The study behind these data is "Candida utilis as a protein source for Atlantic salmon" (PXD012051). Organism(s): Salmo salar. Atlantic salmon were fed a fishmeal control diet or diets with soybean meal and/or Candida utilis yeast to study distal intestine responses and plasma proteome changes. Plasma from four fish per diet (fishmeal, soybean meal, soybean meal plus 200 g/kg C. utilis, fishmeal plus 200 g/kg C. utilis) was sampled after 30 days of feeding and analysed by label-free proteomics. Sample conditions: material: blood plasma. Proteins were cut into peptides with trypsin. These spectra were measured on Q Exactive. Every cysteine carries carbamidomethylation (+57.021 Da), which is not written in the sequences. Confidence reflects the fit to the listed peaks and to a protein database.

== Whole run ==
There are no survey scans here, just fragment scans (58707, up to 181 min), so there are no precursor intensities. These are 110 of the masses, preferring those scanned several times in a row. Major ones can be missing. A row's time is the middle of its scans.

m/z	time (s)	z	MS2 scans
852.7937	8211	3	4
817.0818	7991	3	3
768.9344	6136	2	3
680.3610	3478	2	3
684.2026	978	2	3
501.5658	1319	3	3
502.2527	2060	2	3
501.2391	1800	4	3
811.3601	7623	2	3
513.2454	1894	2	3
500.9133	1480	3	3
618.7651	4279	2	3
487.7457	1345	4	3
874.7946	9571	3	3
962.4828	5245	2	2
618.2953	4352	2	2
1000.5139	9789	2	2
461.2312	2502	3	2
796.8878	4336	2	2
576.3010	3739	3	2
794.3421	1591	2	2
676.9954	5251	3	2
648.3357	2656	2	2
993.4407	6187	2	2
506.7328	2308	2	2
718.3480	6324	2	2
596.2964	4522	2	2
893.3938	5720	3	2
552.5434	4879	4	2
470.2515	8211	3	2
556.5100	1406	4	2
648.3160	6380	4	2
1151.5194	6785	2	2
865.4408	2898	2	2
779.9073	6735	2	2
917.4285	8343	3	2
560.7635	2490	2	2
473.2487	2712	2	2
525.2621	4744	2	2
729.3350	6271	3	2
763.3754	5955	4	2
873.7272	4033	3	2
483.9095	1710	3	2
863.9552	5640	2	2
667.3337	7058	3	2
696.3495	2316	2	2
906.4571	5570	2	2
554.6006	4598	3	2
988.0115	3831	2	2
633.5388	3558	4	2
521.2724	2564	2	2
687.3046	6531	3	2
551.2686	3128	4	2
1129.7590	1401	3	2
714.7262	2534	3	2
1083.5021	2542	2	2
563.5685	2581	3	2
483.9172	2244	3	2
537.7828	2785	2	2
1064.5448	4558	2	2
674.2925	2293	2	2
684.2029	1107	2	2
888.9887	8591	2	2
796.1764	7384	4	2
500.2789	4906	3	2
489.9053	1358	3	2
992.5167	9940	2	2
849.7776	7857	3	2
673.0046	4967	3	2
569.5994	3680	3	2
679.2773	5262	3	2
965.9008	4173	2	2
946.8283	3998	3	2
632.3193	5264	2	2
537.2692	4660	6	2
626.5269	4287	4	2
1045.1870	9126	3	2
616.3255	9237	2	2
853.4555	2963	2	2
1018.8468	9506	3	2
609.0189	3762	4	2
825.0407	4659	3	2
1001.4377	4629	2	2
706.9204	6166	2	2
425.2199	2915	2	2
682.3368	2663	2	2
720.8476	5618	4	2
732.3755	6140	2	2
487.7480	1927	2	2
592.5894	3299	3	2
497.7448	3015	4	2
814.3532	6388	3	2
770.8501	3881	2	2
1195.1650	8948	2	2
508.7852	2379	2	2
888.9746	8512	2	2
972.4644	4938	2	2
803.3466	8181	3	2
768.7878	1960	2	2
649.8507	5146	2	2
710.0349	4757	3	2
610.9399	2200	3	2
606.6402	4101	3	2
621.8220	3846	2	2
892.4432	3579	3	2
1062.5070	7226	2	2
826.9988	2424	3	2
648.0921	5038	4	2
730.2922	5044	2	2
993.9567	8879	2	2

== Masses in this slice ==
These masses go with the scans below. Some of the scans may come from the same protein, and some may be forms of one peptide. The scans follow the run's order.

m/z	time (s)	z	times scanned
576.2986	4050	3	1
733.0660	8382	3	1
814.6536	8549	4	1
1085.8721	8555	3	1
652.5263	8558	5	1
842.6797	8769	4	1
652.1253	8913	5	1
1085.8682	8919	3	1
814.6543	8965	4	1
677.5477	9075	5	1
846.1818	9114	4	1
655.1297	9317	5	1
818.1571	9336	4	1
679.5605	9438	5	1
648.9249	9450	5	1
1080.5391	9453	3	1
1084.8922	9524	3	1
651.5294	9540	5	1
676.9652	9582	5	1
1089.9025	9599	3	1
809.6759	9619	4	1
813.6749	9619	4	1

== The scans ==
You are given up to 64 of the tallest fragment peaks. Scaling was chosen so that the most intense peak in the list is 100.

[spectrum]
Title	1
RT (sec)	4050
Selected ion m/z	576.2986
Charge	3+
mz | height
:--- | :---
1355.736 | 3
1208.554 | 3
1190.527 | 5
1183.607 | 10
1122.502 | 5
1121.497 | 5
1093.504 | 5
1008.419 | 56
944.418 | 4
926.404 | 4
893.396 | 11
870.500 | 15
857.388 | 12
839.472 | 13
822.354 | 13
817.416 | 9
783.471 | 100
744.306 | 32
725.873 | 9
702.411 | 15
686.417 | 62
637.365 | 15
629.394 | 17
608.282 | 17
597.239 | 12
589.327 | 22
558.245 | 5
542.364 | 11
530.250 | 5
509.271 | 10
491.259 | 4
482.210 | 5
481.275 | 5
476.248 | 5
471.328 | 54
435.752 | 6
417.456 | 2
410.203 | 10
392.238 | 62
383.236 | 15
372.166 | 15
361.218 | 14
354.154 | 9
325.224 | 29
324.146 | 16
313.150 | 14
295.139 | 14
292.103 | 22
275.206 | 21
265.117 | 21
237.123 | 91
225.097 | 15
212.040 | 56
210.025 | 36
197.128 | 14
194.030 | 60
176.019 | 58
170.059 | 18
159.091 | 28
Ranked matches:
#1 FSHWADLSPGSAPVKK (high)
Identified fragments: 783.471: y8 | 686.417: y7 | 392.238: y8++ | 471.328: y4 | 744.306: b6 | 325.224: int(PVK) | 159.091: imm. W | 275.206: y2 | 629.394: y6 | 870.500: y9 | 383.236: y8-H2O++ | 372.166: b3 | 313.150: int(PGSA) | 857.388: b7 | 542.364: y5 | 509.271: int(PGSAPV) | 410.203: int(PGSAP) | 354.154: b3-H2O | 435.752: y9++ | 482.210: int(SHWA) | 558.245: b4 | 530.250: a4 | 944.418: b8 | 926.404: b8-H2O | 1355.736: y13

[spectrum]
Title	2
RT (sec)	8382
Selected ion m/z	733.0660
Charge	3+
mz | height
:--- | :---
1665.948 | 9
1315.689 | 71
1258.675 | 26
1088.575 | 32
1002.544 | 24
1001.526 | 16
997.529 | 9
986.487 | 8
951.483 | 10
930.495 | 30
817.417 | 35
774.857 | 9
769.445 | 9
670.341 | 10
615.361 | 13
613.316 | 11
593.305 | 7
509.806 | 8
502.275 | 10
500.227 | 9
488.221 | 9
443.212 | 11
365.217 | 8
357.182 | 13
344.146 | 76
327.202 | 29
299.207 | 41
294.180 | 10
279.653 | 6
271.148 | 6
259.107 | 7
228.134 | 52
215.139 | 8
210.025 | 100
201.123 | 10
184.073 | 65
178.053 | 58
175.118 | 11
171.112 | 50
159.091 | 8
Ranked matches:
#1 AVGVIDDLVGGLSALSDLHAFK (high)
Identified fragments: 344.146: int(IDD) | 1315.689: y13 | 228.134: b3 | 171.112: b2 | 299.207: a4 | 817.417: y7 | 1088.575: y10 | 930.495: y8 | 327.202: b4 | 1258.675: y12 | 1001.526: y9 | 615.361: y5 | 357.182: y6-NH3++ | 443.212: int(VIDD) | 294.180: y2 | 201.123: int(LS) | 670.341: b7 | 502.275: y4 | 365.217: y3

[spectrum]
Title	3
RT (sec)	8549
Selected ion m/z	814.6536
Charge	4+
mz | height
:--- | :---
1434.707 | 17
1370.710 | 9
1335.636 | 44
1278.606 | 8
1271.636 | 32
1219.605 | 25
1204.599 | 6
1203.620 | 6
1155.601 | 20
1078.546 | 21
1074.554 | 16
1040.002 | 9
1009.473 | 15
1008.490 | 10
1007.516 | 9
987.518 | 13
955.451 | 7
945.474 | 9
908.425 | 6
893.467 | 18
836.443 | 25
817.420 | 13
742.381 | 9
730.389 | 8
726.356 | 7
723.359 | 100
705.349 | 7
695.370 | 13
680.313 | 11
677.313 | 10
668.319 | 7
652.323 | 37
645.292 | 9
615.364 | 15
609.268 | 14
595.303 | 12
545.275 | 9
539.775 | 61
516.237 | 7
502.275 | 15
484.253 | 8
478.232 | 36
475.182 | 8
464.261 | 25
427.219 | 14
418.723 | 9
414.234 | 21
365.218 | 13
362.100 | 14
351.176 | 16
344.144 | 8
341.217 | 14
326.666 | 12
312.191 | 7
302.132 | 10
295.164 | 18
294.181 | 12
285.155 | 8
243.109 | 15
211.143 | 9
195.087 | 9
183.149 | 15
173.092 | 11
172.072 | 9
Ranked matches:
#1 HGGVIMGAIGNAVGLMDDLVGGM(+15.99)SGLSDLHAFK (high)
Identified fragments: 723.359: b8 | 539.775: b12++ | 1335.636: y13 | 652.323: b7 | 1271.636: y13-CH4SO | 836.443: b9 | 464.261: b5 | 1078.546: b12 | 893.467: b10 | 1434.707: y14 | 1074.554: y10 | 351.176: b4 | 615.364: y5 | 243.109: int(GNA) | 502.275: y4 | 362.100: int(MDD) | 341.217: int(AVGL) | 817.420: y7 | 695.370: a8 | 365.218: y3 | 987.518: y9 | 326.666: b7++ | 294.181: y2 | 595.303: b6 | 1370.710: y14-CH4SO | 1007.516: b11 | 172.072: int(GN) | 418.723: b9++ | 1040.002: y20++ | 195.087: b2 | 344.144: int(DDL) | 285.155: int(IGN) | 475.182: int(LMDD) | 730.389: y6 | 1278.606: y12 | 705.349: b8-H2O | 668.319: y13++
Likely co-fragmented peptide: TAELDFPSFTIPLTDLAMPSM(+15.99)K/3 at m/z 814.40, with 173.092: b2 | 478.232: y4 | 609.268: y5 | 677.313: b6 | 680.313: y6 | 908.425: y8 | 1009.473: y9 | 1219.605: y11

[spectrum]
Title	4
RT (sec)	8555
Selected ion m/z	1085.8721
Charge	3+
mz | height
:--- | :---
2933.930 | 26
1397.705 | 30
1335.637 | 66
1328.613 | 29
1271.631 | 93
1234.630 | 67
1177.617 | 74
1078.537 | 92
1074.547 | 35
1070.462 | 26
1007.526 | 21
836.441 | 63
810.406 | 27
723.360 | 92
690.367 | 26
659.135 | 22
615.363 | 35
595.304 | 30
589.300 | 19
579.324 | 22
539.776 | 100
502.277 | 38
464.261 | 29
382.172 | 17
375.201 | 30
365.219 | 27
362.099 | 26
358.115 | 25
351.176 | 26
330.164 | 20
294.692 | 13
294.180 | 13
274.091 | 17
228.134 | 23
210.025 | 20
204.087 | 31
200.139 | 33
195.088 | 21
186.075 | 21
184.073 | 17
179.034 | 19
The same neutral mass as scan 3, in a different charge state and at about the same time. Shared peaks include that scan's b12, b12++, y2, y3, y4, y5, y10 and y13.
Ranked matches:
#1 HGGVIMGAIGNAVGLMDDLVGGM(+15.99)SGLSDLHAFK (high)
Identified fragments: 539.776: b12++ | 1271.631: y13-CH4SO | 723.360: b8 | 1078.537: b12 | 1177.617: b13 | 1234.630: b14 | 1335.637: y13 | 836.441: b9 | 502.277: y4 | 615.363: y5 | 1074.547: y10 | 595.304: b6 | 464.261: b5 | 365.219: y3 | 351.176: b4 | 362.099: int(MDD) | 228.134: int(AVG) | 1007.526: b11 | 195.088: b2 | 589.300: b13++ | 294.180: y2

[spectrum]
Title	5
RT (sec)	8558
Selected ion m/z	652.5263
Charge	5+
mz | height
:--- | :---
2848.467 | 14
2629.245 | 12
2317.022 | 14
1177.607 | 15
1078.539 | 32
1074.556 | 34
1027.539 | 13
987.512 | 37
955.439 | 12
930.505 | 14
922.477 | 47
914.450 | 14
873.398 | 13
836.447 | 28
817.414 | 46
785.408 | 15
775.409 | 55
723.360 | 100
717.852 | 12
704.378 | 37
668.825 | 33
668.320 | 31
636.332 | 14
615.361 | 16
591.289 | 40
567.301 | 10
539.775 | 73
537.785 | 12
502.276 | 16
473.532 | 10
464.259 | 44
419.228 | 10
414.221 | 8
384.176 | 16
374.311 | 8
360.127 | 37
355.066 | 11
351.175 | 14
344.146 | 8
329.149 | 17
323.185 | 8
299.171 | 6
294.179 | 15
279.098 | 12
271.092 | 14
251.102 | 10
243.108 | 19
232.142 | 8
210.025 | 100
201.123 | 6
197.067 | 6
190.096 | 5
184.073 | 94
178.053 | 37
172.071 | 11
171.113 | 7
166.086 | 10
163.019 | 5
Ranked matches:
#1 HGGVIMGAIGNAVGLMDDLVGGM(+15.99)SGLSDLHAFK via the M+3 peak (fairly high)
Identified fragments: 723.360: b8 | 539.775: b12++ | 817.414: y7 | 464.259: b5 | 987.512: y9 | 1074.556: y10 | 668.825: y13++ isotope | 1078.539: b12 | 668.320: y13++ | 836.447: b9 | 243.108: int(GNA) | 615.361: y5 | 502.276: y4 | 294.179: y2 | 1177.607: b13 | 351.175: b4 | 930.505: y8 | 537.785: y10++ | 717.852: y14++ | 344.146: int(DDL) | 299.171: int(GAIG)

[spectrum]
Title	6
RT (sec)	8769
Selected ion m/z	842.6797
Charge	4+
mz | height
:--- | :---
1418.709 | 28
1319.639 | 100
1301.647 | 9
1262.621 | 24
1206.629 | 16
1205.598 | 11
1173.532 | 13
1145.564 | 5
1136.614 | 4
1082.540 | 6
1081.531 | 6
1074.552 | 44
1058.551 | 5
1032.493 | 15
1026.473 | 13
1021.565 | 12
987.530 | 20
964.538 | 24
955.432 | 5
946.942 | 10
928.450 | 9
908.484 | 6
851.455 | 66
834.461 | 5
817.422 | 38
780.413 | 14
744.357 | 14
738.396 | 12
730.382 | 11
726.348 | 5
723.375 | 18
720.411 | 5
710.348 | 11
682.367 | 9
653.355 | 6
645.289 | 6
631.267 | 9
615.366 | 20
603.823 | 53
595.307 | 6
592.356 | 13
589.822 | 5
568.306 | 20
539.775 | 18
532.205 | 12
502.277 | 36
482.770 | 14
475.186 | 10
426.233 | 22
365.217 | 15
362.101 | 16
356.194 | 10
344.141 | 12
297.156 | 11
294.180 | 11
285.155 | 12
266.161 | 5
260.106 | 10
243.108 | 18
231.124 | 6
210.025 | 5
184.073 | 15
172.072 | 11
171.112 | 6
Relative to scan 4, the neutral mass is about 112.10 Da heavier. Recurring here: that scan's y2, y3, y4, y5 and y10.
Ranked matches:
#1 KHGGVIMGAIGNAVGLMDDLVGGMSGLSDLHAFK (high)
Identified fragments: 1319.639: y13 | 851.455: b9 | 603.823: b13++ | 1074.552: y10 | 817.422: y7 | 502.277: y4 | 1418.709: y14 | 1262.621: y12 | 964.538: b10 | 426.233: b9++ | 987.530: y9 | 615.366: y5 | 568.306: b12++ | 243.108: int(GNA) | 1206.629: b13 | 362.101: int(MDD) | 365.217: y3 | 780.413: b8 | 482.770: b10++ | 592.356: b6 | 1021.565: b11 | 285.155: int(IGN) | 1205.598: y11 | 172.072: int(GN) | 730.382: y6 | 294.180: y2 | 260.106: int(MGA) | 946.942: y18++ | 356.194: int(AIGN) | 475.186: int(LMDD) | 1301.647: y13-H2O | 653.355: b14++ | 171.112: int(IG) | 1081.531: y21++ | 595.307: b13-NH3++ | 266.161: b2

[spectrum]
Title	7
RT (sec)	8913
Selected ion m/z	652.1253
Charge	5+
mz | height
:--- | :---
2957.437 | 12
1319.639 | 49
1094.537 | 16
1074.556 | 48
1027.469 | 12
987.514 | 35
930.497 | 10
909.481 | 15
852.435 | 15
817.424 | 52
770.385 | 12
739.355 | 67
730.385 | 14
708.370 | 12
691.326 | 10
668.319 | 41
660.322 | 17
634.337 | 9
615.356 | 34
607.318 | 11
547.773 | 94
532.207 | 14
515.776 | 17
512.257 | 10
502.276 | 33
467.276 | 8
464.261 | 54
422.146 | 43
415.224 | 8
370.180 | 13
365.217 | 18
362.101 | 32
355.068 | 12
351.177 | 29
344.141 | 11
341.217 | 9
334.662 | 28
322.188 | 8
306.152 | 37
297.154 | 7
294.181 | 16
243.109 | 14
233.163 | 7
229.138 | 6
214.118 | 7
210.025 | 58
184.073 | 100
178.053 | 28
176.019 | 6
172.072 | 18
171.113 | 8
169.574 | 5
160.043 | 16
Ranked matches:
#1 HGGVIM(+15.99)GAIGNAVGLMDDLVGGMSGLSDLHAFK via the M+1 peak (high)
Identified fragments: 547.773: b12++ | 739.355: b8 | 464.261: b5 | 817.424: y7 | 1319.639: y13 | 1074.556: y10 | 668.319: b7 | 306.152: b6++ | 987.514: y9 | 615.356: y5 | 502.276: y4 | 362.101: int(MDD) | 351.177: b4 | 334.662: b7++ | 365.217: y3 | 172.072: int(GN) | 660.322: y13++ | 1094.537: b12 | 294.181: y2 | 852.435: b9 | 243.109: int(GNA) | 730.385: y6 | 370.180: b8++ | 512.257: b11++ | 930.497: y8 | 341.217: int(AVGL) | 171.113: int(IG) | 322.188: int(LHA) | 214.118: int(GGV)

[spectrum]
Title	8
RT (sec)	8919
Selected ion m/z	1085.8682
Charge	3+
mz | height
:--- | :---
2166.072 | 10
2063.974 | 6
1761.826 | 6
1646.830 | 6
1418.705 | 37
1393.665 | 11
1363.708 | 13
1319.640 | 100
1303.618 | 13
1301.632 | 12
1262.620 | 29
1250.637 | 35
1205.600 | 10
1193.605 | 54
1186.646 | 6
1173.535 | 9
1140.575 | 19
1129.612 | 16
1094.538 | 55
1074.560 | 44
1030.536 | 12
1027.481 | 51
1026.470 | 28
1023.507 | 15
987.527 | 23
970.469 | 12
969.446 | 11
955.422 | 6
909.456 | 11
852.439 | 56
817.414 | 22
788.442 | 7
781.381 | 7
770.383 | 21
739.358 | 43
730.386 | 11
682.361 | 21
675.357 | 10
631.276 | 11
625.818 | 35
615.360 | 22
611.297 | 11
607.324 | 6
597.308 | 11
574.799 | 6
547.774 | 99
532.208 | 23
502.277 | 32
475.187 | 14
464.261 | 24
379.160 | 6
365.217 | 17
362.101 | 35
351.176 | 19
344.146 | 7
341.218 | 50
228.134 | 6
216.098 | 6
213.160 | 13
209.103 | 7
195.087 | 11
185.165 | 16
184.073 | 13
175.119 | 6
The same neutral mass as scan 3, in a different charge state, but 6 min later. A modification may sit on another residue here, which would move the fragments between the two sites. Shared peaks include that scan's b5, y3, y4, y5, y6, y7, y9 and y10.
Ranked matches:
#1 HGGVIM(+15.99)GAIGNAVGLMDDLVGGMSGLSDLHAFK (high)
Identified fragments: 1319.640: y13 | 547.774: b12++ | 852.439: b9 | 1094.538: b12 | 1193.605: b13 | 341.218: int(AVGL) | 1074.560: y10 | 739.358: b8 | 1418.705: y14 | 625.818: b14++ | 1250.637: b14 | 362.101: int(MDD) | 502.277: y4 | 1262.620: y12 | 464.261: b5 | 987.527: y9 | 615.360: y5 | 817.414: y7 | 682.361: b15++ | 351.176: b4 | 365.217: y3 | 185.165: int(VI-CO) | 1129.612: b13-CH4SO | 1023.507: b11 | 475.187: int(LMDD) | 213.160: int(VI) | 1363.708: b15 | 1030.536: b12-CH4SO | 1301.632: y13-H2O | 597.308: b13++ | 611.297: b6 | 909.456: b10 | 730.386: y6 | 195.087: b2 | 1205.600: y11 | 675.357: b8-CH4SO | 788.442: b9-CH4SO | 344.146: int(DDL) | 209.103: int(HA) | 1761.826: y17 | 228.134: int(AVG) | 1646.830: y16

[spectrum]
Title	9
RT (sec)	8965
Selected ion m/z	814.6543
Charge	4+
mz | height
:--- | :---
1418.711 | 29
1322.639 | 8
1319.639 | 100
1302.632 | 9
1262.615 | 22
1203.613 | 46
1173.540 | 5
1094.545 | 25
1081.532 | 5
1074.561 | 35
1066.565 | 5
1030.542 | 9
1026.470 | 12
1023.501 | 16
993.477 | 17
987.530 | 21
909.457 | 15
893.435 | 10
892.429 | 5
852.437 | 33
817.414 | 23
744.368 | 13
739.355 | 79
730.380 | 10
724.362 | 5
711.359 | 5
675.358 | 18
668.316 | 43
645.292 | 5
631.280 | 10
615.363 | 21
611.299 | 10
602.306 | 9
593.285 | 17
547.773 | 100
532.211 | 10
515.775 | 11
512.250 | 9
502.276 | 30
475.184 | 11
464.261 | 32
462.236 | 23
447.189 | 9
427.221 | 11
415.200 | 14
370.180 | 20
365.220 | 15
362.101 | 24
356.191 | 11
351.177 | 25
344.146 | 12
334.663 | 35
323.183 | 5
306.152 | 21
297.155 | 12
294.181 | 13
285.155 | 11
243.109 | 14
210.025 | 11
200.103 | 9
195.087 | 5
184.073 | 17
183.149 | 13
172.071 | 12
Same precursor as scan 3, but 7 min later. A modification may sit on another residue here, which would move the fragments between the two sites. The peaks in common include that scan's y2, y3, y4, y5, y6, y7, y9 and y10.
Ranked matches:
#1 HGGVIM(+15.99)GAIGNAVGLMDDLVGGMSGLSDLHAFK (high)
Identified fragments: 1319.639: y13 | 547.773: b12++ | 739.355: b8 | 668.316: b7 | 1074.561: y10 | 334.663: b7++ | 852.437: b9 | 464.261: b5 | 502.276: y4 | 1418.711: y14 | 351.177: b4 | 1094.545: b12 | 362.101: int(MDD) | 817.414: y7 | 1262.615: y12 | 306.152: b6++ | 987.530: y9 | 615.363: y5 | 370.180: b8++ | 675.358: b8-CH4SO | 593.285: b6-H2O | 1023.501: b11 | 909.457: b10 | 365.220: y3 | 243.109: int(GNA) | 294.181: y2 | 344.146: int(DDL) | 172.071: int(GN) | 285.155: int(IGN) | 356.191: int(AIGN) | 475.184: int(LMDD) | 730.380: y6 | 611.299: b6 | 1030.542: b12-CH4SO | 512.250: b11++ | 323.183: a4 | 195.087: b2 | 711.359: a8 | 1081.532: y21++

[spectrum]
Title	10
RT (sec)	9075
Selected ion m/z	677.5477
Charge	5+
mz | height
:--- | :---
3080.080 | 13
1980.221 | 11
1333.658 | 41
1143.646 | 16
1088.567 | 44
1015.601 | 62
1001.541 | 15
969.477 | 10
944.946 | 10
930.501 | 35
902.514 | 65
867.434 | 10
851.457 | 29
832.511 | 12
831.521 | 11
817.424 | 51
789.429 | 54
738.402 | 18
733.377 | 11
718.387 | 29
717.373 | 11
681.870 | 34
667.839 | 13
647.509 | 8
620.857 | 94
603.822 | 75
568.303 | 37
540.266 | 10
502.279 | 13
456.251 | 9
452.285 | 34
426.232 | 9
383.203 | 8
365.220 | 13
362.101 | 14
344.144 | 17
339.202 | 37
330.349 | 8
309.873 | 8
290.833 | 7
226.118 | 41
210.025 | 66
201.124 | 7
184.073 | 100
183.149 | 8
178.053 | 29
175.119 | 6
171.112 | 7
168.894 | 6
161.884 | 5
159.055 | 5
Ranked matches:
#1 KHGGVIMGAIGNAVGLMDDLVGGMSALSDLHAFK via the M+2 peak (fairly high)
Identified fragments: 603.822: b13++ | 817.424: y7 | 1088.567: y10 | 1333.658: y13 | 568.303: b12++ | 930.501: y8 | 681.870: b15++ | 851.457: b9 | 738.402: b16++ | 344.144: int(DDL) | 1001.541: y9 | 362.101: int(MDD) | 502.279: y4 | 365.220: y3 | 944.946: y18-H2O++ | 426.232: b9++

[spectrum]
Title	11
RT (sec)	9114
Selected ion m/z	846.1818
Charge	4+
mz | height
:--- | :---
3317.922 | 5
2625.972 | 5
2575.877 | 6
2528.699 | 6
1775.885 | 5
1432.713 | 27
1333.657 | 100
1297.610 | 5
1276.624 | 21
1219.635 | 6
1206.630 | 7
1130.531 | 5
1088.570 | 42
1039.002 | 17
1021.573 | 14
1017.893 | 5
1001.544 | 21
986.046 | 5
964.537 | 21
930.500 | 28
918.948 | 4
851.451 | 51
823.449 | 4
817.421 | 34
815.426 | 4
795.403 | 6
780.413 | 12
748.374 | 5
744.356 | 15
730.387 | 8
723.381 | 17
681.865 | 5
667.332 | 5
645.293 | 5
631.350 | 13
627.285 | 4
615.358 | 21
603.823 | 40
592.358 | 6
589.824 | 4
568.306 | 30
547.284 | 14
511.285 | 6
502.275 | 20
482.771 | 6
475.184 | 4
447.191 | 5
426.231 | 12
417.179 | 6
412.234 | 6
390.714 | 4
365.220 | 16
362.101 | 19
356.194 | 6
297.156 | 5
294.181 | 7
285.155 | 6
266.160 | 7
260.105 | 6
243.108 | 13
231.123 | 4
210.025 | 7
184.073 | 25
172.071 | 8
Ranked matches:
#1 KHGGVIMGAIGNAVGLMDDLVGGMSALSDLHAFK (high)
Identified fragments: 1333.657: y13 | 851.451: b9 | 1088.570: y10 | 603.823: b13++ | 817.421: y7 | 568.306: b12++ | 930.500: y8 | 1432.713: y14 | 615.358: y5 | 964.537: b10 | 1001.544: y9 | 1276.624: y12 | 502.275: y4 | 362.101: int(MDD) | 1039.002: y20++ | 365.220: y3 | 1021.573: b11 | 243.108: int(GNA) | 780.413: b8 | 426.231: b9++ | 730.387: y6 | 172.071: int(GN) | 294.181: y2 | 266.160: b2 | 1206.630: b13 | 795.403: b17-NH3++ | 1219.635: y11 | 260.105: int(MGA) | 417.179: int(GLMD) | 592.358: b6 | 511.285: b11++ | 482.771: b10++ | 356.194: int(AIGN) | 285.155: int(IGN) | 681.865: b15++ | 667.332: y13++ | 1775.885: y17 | 918.948: b19++ | 475.184: int(LMDD) | 390.714: b8++

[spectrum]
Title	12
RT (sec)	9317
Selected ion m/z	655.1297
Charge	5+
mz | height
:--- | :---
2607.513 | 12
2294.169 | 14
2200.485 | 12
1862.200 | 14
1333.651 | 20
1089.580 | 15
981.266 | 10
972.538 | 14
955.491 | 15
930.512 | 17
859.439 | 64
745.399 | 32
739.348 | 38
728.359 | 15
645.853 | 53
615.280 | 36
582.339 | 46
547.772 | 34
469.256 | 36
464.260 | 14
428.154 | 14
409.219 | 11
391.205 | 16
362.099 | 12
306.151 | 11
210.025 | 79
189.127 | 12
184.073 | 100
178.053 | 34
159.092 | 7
Ranked matches:
#1 HGGVIM(+15.99)GAIGNAVGLMDDLVGGMSALSDLHAFK via the M+2 peak (low)
Identified fragments: 739.348: b8 | 547.772: b12++ | 1333.651: y13 | 464.260: b5 | 306.151: b6++

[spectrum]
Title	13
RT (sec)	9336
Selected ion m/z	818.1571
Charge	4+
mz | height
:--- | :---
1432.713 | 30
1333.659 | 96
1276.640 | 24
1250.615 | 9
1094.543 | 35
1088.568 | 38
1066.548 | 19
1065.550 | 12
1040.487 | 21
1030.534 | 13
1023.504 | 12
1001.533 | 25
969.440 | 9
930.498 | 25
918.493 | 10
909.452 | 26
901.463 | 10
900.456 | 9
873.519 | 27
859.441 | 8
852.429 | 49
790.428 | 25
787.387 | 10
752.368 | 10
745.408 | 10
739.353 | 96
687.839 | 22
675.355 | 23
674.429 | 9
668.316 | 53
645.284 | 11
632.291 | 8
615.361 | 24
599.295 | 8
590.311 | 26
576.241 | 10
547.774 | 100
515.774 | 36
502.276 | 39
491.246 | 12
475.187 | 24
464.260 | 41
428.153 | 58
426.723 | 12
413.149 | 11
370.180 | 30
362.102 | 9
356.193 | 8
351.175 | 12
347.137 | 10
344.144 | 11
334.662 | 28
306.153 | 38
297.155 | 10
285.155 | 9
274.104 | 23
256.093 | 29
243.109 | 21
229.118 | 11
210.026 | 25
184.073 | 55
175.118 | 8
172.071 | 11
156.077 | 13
Compared with scan 11, this peptide measures about 112.10 Da lighter. Shared peaks include that scan's y4, y5, y8, y9, y10, y12, y13 and y14. Shifted by that mass, divided by the ion's charge: scan 11's b8 to 668.316 (b7 here), b8++ to 334.662 (b7++ here), b9 to 739.353 (b8 here), b9++ to 370.180 (b8++ here), b10 to 852.429 (b9 here).
Ranked matches:
#1 HGGVIM(+15.99)GAIGNAVGLMDDLVGGMSALSDLHAFK (high)
Identified fragments: 547.774: b12++ | 1333.659: y13 | 739.353: b8 | 668.316: b7 | 852.429: b9 | 464.260: b5 | 502.276: y4 | 1088.568: y10 | 306.153: b6++ | 1094.543: b12 | 1432.713: y14 | 370.180: b8++ | 334.662: b7++ | 909.452: b10 | 930.498: y8 | 1001.533: y9 | 1276.640: y12 | 615.361: y5 | 475.187: int(LMDD) | 675.355: b8-CH4SO | 243.109: int(GNA) | 1066.548: a12 | 1030.534: b12-CH4SO | 1023.504: b11 | 351.175: b4 | 426.723: b9++ | 229.118: int(DL) | 344.144: int(DDL) | 172.071: int(GN) | 347.137: int(GMSA) | 1250.615: b14 | 362.102: int(MDD) | 285.155: int(IGN) | 356.193: int(AIGN)

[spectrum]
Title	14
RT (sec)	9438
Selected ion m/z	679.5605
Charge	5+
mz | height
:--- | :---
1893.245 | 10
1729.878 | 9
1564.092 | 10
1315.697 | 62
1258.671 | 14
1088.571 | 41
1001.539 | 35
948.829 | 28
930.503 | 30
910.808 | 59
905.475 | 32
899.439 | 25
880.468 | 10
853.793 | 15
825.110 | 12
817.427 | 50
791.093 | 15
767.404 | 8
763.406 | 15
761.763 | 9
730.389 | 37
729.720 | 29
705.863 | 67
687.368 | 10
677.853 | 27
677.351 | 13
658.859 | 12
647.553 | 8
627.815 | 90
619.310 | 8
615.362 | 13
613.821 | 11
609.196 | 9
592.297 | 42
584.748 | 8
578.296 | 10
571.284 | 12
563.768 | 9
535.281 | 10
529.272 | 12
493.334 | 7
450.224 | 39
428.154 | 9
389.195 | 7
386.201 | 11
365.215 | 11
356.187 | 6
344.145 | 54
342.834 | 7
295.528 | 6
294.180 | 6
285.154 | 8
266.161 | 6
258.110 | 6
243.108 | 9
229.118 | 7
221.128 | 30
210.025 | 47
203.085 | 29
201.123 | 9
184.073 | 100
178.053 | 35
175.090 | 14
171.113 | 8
Ranked matches:
#1 KHGSTIM(+15.99)GAIGNAVGLIDDLVGGLSALSDLHAFK (high)
Identified fragments: 627.815: b13++ | 705.863: b15++ | 1315.697: y13 | 344.145: int(IDD) | 817.427: y7 | 592.297: b12++ | 1088.571: y10 | 450.224: b9++ | 730.389: y6 | 1001.539: y9 | 930.503: y8 | 899.439: b9 | 1258.671: y12 | 615.362: y5 | 677.351: b14++ | 365.215: y3 | 386.201: b7++ | 535.281: b11++ | 243.108: int(GNA) | 201.123: int(LS) | 285.154: int(IGN) | 619.310: b13-NH3++ | 171.113: int(IG) | 229.118: int(ID) | 294.180: y2 | 266.161: b2

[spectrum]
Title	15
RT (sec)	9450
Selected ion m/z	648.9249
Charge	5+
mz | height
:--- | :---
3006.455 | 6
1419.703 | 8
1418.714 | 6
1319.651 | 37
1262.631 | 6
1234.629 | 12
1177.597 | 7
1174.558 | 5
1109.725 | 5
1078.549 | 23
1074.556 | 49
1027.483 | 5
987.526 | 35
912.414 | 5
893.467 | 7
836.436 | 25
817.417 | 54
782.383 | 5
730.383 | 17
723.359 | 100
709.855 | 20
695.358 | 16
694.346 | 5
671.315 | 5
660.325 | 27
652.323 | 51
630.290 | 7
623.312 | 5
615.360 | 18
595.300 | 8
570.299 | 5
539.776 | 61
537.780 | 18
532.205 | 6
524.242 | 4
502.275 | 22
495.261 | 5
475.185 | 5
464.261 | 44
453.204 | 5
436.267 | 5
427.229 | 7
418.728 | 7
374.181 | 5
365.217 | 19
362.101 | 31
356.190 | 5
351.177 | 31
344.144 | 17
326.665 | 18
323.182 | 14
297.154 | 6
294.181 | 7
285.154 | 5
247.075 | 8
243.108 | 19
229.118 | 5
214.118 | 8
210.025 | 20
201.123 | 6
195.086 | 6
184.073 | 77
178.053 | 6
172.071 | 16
Ranked matches:
#1 HGGVIMGAIGNAVGLMDDLVGGMSGLSDLHAFK via the M+1 peak (high)
Identified fragments: 723.359: b8 | 539.776: b12++ | 817.417: y7 | 652.323: b7 | 1074.556: y10 | 464.261: b5 | 1319.651: y13 | 987.526: y9 | 362.101: int(MDD) | 351.177: b4 | 660.325: y13++ | 836.436: b9 | 1078.549: b12 | 502.275: y4 | 709.855: y14++ | 243.108: int(GNA) | 365.217: y3 | 537.780: y10++ | 326.665: b7++ | 615.360: y5 | 344.144: int(DDL) | 730.383: y6 | 172.071: int(GN) | 323.182: a4 | 1234.629: b14 | 247.075: int(MD) | 214.118: int(GGV) | 595.300: b6 | 893.467: b10 | 1177.597: b13 | 418.728: b9++ | 294.181: y2 | 1418.714: y14 | 1262.631: y12 | 195.086: b2 | 201.123: int(LS) | 356.190: int(AIGN) | 436.267: a5 | 475.185: int(LMDD) | 229.118: int(DL) | 285.154: int(IGN)

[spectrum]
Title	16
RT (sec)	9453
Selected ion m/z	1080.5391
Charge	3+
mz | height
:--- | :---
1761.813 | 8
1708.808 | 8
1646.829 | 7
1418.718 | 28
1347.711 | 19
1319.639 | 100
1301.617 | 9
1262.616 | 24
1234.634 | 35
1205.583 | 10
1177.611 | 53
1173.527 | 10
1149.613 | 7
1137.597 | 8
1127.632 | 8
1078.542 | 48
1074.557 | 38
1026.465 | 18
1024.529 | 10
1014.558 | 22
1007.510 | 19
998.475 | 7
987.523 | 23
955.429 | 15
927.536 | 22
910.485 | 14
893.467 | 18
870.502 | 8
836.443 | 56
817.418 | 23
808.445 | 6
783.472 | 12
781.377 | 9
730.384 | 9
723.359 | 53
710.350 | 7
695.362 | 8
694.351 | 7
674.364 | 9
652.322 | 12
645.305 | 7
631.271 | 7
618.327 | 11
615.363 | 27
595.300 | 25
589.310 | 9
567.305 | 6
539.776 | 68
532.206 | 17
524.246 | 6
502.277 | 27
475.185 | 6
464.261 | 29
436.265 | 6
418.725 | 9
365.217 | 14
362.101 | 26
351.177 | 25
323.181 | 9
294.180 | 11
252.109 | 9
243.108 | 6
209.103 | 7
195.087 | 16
Relative to scan 8, this peptide measures about 15.99 Da lighter. The peaks in common include scan 8's y6, y7, y9, y10, y12, y13, y14 and y16. Shifted by that mass: that scan's b6 to 595.300, b8 to 723.359, b9 to 836.443, b10 to 893.467, b11 to 1007.510.
Ranked matches:
#1 HGGVIMGAIGNAVGLMDDLVGGMSGLSDLHAFK (high)
Identified fragments: 1319.639: y13 | 539.776: b12++ | 836.443: b9 | 723.359: b8 | 1177.611: b13 | 1078.542: b12 | 1074.557: y10 | 1234.634: b14 | 464.261: b5 | 1418.718: y14 | 615.363: y5 | 502.277: y4 | 362.101: int(MDD) | 351.177: b4 | 595.300: b6 | 1262.616: y12 | 817.418: y7 | 987.523: y9 | 1347.711: b15 | 1007.510: b11 | 893.467: b10 | 195.087: b2 | 365.217: y3 | 652.322: b7 | 294.180: y2 | 323.181: a4 | 1301.617: y13-H2O | 418.725: b9++ | 589.310: b13++ | 674.364: b15++ | 252.109: b3 | 730.384: y6 | 1708.808: b18 | 695.362: a8 | 1646.829: y16 | 1149.613: a13 | 209.103: int(HA) | 436.265: a5 | 243.108: int(GNA) | 475.185: int(LMDD) | 808.445: a9 | 567.305: a6

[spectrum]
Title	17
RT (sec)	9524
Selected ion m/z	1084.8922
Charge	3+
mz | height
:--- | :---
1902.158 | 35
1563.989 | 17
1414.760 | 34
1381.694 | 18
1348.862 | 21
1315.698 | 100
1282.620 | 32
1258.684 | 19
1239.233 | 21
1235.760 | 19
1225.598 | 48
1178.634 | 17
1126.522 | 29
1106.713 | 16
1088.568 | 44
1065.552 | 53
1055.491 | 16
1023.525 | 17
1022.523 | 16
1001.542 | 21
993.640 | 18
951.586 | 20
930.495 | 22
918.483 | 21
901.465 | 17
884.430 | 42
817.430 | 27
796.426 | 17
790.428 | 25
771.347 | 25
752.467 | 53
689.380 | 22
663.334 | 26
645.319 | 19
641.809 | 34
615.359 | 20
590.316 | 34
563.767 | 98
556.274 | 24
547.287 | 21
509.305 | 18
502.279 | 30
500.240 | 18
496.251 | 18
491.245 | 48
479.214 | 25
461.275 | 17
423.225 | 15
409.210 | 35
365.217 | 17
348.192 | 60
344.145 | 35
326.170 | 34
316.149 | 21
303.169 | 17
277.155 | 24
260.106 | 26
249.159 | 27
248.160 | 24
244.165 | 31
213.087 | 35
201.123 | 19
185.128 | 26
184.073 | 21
Ranked matches:
#1 HGSTIM(+15.99)GAIGNAVGVIDDLVGGLSALSDLHAFK via the M+1 peak (high)
Identified fragments: 1315.698: y13 | 563.767: b12++ | 348.192: y3-NH3 | 1225.598: b13 | 1088.568: y10 | 884.430: b9 | 409.210: y7++ | 344.145: int(IDD) | 1414.760: y14 | 641.809: b14++ | 1282.620: b14 | 502.279: y4 | 1126.522: b12 | 817.430: y7 | 185.128: int(AI) | 771.347: b8 | 277.155: y2-NH3 | 930.495: y8 | 1001.542: y9 | 316.149: int(LSD) | 615.359: y5 | 201.123: int(LS) | 1258.684: y12 | 496.251: b5 | 1381.694: b15 | 365.217: y3 | 1055.491: b11

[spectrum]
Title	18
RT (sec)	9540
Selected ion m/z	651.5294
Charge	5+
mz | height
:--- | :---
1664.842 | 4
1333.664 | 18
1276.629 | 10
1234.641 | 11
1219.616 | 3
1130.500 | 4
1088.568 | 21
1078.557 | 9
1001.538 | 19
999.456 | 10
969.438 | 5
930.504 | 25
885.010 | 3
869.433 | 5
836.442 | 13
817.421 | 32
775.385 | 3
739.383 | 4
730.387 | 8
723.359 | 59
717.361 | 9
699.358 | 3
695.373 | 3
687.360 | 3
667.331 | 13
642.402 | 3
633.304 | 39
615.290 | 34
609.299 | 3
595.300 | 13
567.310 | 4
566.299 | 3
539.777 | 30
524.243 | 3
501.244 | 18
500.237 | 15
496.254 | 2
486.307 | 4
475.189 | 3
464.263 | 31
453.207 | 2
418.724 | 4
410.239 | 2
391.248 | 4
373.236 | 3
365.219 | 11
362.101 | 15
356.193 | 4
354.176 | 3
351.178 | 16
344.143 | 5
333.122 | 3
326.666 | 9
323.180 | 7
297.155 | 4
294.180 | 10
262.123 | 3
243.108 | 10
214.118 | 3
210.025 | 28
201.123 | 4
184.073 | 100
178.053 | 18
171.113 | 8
Relative to scan 13, the neutral mass is about 15.99 Da lighter. Shared peaks include that scan's b4, b5, y8, y9, y10, y12 and y13. Shifted by that mass, divided by the ion's charge: that scan's b7++ to 326.666, b8 to 723.359, b9 to 836.442, b9++ to 418.724, b12 to 1078.557.
Ranked matches:
#1 HGGVIMGAIGNAVGLMDDLVGGMSALSDLHAFK (high)
Identified fragments: 723.359: b8 | 817.421: y7 | 464.263: b5 | 539.777: b12++ | 930.504: y8 | 1088.568: y10 | 1001.538: y9 | 1333.664: y13 | 351.178: b4 | 362.101: int(MDD) | 836.442: b9 | 667.331: y13++ | 595.300: b6 | 1234.641: b14 | 365.219: y3 | 1276.629: y12 | 294.180: y2 | 243.108: int(GNA) | 1078.557: b12 | 326.666: b7++ | 171.113: int(IG) | 730.387: y6 | 323.180: a4 | 344.143: int(DDL) | 418.724: b9++ | 201.123: int(LS) | 356.193: int(AIGN) | 567.310: a6 | 333.122: int(GGMS) | 1219.616: y11 | 609.299: b14-NH3++ | 214.118: int(GGV) | 453.207: int(SDLH)

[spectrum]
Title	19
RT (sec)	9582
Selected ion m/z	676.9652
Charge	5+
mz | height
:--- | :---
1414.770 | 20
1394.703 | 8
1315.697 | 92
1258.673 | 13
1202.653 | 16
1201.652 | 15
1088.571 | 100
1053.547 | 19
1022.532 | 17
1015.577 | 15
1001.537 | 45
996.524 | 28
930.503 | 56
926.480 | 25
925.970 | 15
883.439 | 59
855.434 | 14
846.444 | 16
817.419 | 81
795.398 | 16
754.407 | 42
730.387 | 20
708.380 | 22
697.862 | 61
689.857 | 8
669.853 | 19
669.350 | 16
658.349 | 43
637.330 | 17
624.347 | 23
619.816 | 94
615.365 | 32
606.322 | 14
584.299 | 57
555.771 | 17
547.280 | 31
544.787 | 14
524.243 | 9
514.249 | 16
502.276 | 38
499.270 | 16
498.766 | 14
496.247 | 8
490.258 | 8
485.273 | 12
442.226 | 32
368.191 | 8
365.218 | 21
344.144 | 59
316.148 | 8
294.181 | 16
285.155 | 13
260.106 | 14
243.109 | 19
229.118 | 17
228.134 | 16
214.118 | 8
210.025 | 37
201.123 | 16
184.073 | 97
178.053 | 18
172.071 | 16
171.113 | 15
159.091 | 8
Ranked matches:
#1 KHGSTIMGAIGNAVGLIDDLVGGLSALSDLHAFK via the M+3 peak (high)
Identified fragments: 1088.571: y10 | 619.816: b13++ | 1315.697: y13 | 817.419: y7 | 697.862: b15++ | 883.439: b9 | 344.144: int(IDD) | 584.299: b12++ | 930.503: y8 | 1001.537: y9 | 658.349: y13++ | 754.407: b16++ | 502.276: y4 | 442.226: b9++ | 615.365: y5 | 996.524: b10 | 926.480: b19++ isotope | 624.347: b6 | 365.218: y3 | 1414.770: y14 | 730.387: y6 | 1053.547: b11 | 243.109: int(GNA) | 669.853: b14++ isotope | 229.118: int(ID) | 294.181: y2 | 669.350: b14++ | 172.071: int(GN) | 201.123: int(LS) | 228.134: int(AVG) | 1202.653: y11 isotope | 499.270: b10++ isotope | 1201.652: y11 | 171.113: int(IG) | 925.970: b19++ | 544.787: y10++ | 498.766: b10++ | 260.106: int(MGA) | 285.155: int(IGN) | 1258.673: y12 | 316.148: int(LSD) | 214.118: int(VGG) | 1394.703: b15 | 490.258: b10-NH3++

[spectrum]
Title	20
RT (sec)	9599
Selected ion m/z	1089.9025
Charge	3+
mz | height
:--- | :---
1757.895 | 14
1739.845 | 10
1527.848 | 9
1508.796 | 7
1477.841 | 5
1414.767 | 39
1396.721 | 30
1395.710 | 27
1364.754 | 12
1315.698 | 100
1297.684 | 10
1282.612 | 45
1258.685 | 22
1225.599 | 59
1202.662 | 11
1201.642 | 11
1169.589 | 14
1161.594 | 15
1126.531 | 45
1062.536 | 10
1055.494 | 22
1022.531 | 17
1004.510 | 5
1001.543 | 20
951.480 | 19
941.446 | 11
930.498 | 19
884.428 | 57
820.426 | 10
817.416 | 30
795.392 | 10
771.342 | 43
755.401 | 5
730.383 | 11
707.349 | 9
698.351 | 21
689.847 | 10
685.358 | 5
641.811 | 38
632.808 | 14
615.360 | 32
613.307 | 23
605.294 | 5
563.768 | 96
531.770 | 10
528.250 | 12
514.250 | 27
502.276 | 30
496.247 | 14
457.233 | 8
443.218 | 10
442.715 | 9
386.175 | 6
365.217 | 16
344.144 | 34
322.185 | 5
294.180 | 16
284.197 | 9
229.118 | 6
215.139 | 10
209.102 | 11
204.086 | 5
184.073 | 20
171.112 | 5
Ranked matches:
#1 HGSTIM(+15.99)GAIGNAVGLIDDLVGGLSALSDLHAFK via the M+2 peak (high)
Identified fragments: 1315.698: y13 | 563.768: b12++ | 1225.599: b13 | 884.428: b9 | 1126.531: b12 | 1282.612: b14 | 771.342: b8 | 1414.767: y14 | 641.811: b14++ | 344.144: int(IDD) | 615.360: y5 | 817.416: y7 | 1396.721: b15 isotope | 502.276: y4 | 1395.710: b15 | 613.307: b13++ | 1258.685: y12 | 1055.494: b11 | 698.351: b15++ | 1001.543: y9 | 930.498: y8 | 365.217: y3 | 294.180: y2 | 1161.594: b13-CH4SO | 496.247: b5 | 632.808: b14-H2O++ | 1757.895: y17 | 528.250: b11++ | 1201.642: y11 | 941.446: b10 | 730.383: y6 | 209.102: int(HA) | 689.847: b15-NH3++ | 443.218: b9++ isotope | 820.426: b9-CH4SO | 215.139: int(TI) | 1297.684: y13-H2O | 1062.536: b12-CH4SO | 442.715: b9++ | 284.197: int(GLI) | 1527.848: y15 | 707.349: b8-CH4SO | 1508.796: b16 | 229.118: int(ID) | 386.175: b8++ | 1004.510: b21++ | 171.112: int(IG) | 322.185: int(LHA)

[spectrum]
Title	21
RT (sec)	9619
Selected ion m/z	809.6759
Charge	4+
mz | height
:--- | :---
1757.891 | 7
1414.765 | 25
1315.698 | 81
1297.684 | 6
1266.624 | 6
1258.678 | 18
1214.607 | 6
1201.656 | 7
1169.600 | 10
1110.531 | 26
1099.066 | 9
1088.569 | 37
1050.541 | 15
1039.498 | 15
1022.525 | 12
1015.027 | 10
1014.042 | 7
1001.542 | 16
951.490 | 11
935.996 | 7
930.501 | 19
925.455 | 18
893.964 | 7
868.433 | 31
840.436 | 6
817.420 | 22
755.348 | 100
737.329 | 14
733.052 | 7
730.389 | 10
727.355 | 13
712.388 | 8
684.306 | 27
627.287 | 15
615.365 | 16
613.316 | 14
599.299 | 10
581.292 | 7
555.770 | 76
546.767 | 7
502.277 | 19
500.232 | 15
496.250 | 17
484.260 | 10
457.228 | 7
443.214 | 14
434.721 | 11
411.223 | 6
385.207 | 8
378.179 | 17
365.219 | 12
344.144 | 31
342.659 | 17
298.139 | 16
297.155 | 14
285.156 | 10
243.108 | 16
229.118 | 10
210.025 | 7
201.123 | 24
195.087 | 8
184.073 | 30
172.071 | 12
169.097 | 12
Compared with scan 2, this peptide measures about 1038.50 Da heavier. The peaks in common include scan 2's y4, y5, y7, y8, y9, y10, y12 and y13. Moved by the same mass: scan 2's b3 to 1266.624 (b14 here).
Ranked matches:
#1 HGSTIMGAIGNAVGVIDDLVGGLSALSDLHAFK (high)
Identified fragments: 755.348: b8 | 1315.698: y13 | 555.770: b12++ | 1088.569: y10 | 868.433: b9 | 344.144: int(IDD) | 684.306: b7 | 1110.531: b12 | 1414.765: y14 | 201.123: int(LS) | 817.420: y7 | 930.501: y8 | 502.277: y4 | 925.455: b10 | 1258.678: y12 | 378.179: b8++ | 342.659: b7++ | 496.250: b5 | 1001.542: y9 | 243.108: int(GNA) | 615.365: y5 | 1039.498: b11 | 627.287: b6 | 443.214: int(VIDD) | 727.355: a8 | 365.219: y3 | 172.071: int(GN) | 434.721: b9++ | 730.389: y6 | 285.156: int(IGN) | 229.118: int(ID) | 599.299: a6 | 195.087: b2 | 385.207: int(GVID) | 546.767: b12-H2O++ | 1201.656: y11 | 1014.042: y20++ | 935.996: y18++ | 457.228: int(IDDL) | 1757.891: y17 | 1297.684: y13-H2O | 840.436: a9 | 1266.624: b14

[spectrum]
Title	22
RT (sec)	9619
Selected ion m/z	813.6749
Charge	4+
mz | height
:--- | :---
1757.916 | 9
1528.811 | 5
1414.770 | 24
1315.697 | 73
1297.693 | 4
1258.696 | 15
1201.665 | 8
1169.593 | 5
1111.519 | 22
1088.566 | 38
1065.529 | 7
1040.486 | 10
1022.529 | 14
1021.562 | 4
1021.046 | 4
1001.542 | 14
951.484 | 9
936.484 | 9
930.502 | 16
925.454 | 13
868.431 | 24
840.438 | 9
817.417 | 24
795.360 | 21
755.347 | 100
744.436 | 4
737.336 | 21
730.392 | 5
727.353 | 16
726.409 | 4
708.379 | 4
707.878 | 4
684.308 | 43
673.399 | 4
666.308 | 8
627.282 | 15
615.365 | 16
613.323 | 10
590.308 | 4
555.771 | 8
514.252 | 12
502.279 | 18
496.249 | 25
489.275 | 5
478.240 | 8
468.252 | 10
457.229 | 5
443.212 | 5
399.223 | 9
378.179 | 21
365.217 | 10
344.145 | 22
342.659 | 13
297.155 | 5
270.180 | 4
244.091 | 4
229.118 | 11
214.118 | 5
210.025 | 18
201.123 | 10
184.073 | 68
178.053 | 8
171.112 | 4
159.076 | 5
Relative to scan 21, the neutral mass is about 16.00 Da heavier. Shared peaks include that scan's y8, y9, y10, y11, y12, y13, y14 and y17.
Ranked matches:
#1 HGSTIM(+15.99)GAIGNAVGVIDDLVGGLSALSDLHAFK (fairly high)
Identified fragments: 1315.697: y13 | 1088.566: y10 | 496.249: b5 | 1414.770: y14 | 817.417: y7 | 344.145: int(IDD) | 502.279: y4 | 930.502: y8 | 615.365: y5 | 1258.696: y12 | 1001.542: y9 | 365.217: y3 | 1757.916: y17 | 478.240: b5-H2O | 1201.665: y11 | 443.212: int(VIDD) | 214.118: int(VGG) | 730.392: y6 | 457.229: int(IDDL) | 1297.693: y13-H2O | 270.180: int(GVI) | 708.379: y14++ isotope | 707.878: y14++

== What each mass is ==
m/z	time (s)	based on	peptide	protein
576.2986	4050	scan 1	FSHWADLSPGSAPVKK	hba (or a close relative)
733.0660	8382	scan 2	AVGVIDDLVGGLSALSDLHAFK	a variant or close relative of hba
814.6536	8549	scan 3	HGGVIMGAIGNAVGLMDDLVGGM(+15.99)SGLSDLHAFK	hba (or a close relative)
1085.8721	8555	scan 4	HGGVIMGAIGNAVGLMDDLVGGM(+15.99)SGLSDLHAFK	hba (or a close relative)
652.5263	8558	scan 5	HGGVIMGAIGNAVGLMDDLVGGM(+15.99)SGLSDLHAFK via the M+3 peak	hba (or a close relative)
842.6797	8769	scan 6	KHGGVIMGAIGNAVGLMDDLVGGMSGLSDLHAFK	hba (or a close relative)
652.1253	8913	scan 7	HGGVIM(+15.99)GAIGNAVGLMDDLVGGMSGLSDLHAFK via the M+1 peak	hba (or a close relative)
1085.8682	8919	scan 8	HGGVIM(+15.99)GAIGNAVGLMDDLVGGMSGLSDLHAFK	hba (or a close relative)
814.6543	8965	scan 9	HGGVIM(+15.99)GAIGNAVGLMDDLVGGMSGLSDLHAFK	hba (or a close relative)
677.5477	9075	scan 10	KHGGVIMGAIGNAVGLMDDLVGGMSALSDLHAFK via the M+2 peak	a variant or close relative of hba
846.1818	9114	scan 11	KHGGVIMGAIGNAVGLMDDLVGGMSALSDLHAFK	a variant or close relative of hba
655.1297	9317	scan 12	HGGVIM(+15.99)GAIGNAVGLMDDLVGGMSALSDLHAFK via the M+2 peak (uncertain)	a variant or close relative of hba, if the peptide is right
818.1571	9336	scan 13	HGGVIM(+15.99)GAIGNAVGLMDDLVGGMSALSDLHAFK	a variant or close relative of hba
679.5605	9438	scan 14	KHGSTIM(+15.99)GAIGNAVGLIDDLVGGLSALSDLHAFK	a variant or close relative of hba
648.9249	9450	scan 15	HGGVIMGAIGNAVGLMDDLVGGMSGLSDLHAFK via the M+1 peak	hba (or a close relative)
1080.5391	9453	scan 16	HGGVIMGAIGNAVGLMDDLVGGMSGLSDLHAFK	hba (or a close relative)
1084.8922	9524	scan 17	HGSTIM(+15.99)GAIGNAVGVIDDLVGGLSALSDLHAFK via the M+1 peak	a variant or close relative of hba
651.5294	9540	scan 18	HGGVIMGAIGNAVGLMDDLVGGMSALSDLHAFK	a variant or close relative of hba
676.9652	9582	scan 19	KHGSTIMGAIGNAVGLIDDLVGGLSALSDLHAFK via the M+3 peak	a variant or close relative of hba
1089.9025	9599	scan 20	HGSTIM(+15.99)GAIGNAVGLIDDLVGGLSALSDLHAFK via the M+2 peak	a variant or close relative of hba
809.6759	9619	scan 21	HGSTIMGAIGNAVGVIDDLVGGLSALSDLHAFK	a variant or close relative of hba
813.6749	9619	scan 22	HGSTIM(+15.99)GAIGNAVGVIDDLVGGLSALSDLHAFK	a variant or close relative of hba

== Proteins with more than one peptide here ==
- Scans 1, 2, 3, 4, 5, 6, 7, 8, 9, 10, 11, 13, 14, 15, 16, 17, 18, 19, 20, 21 and 22: 9 peptides of Hemoglobin subunit alpha (hba, P11251) or of its close relatives. Scan 12 may belong here too.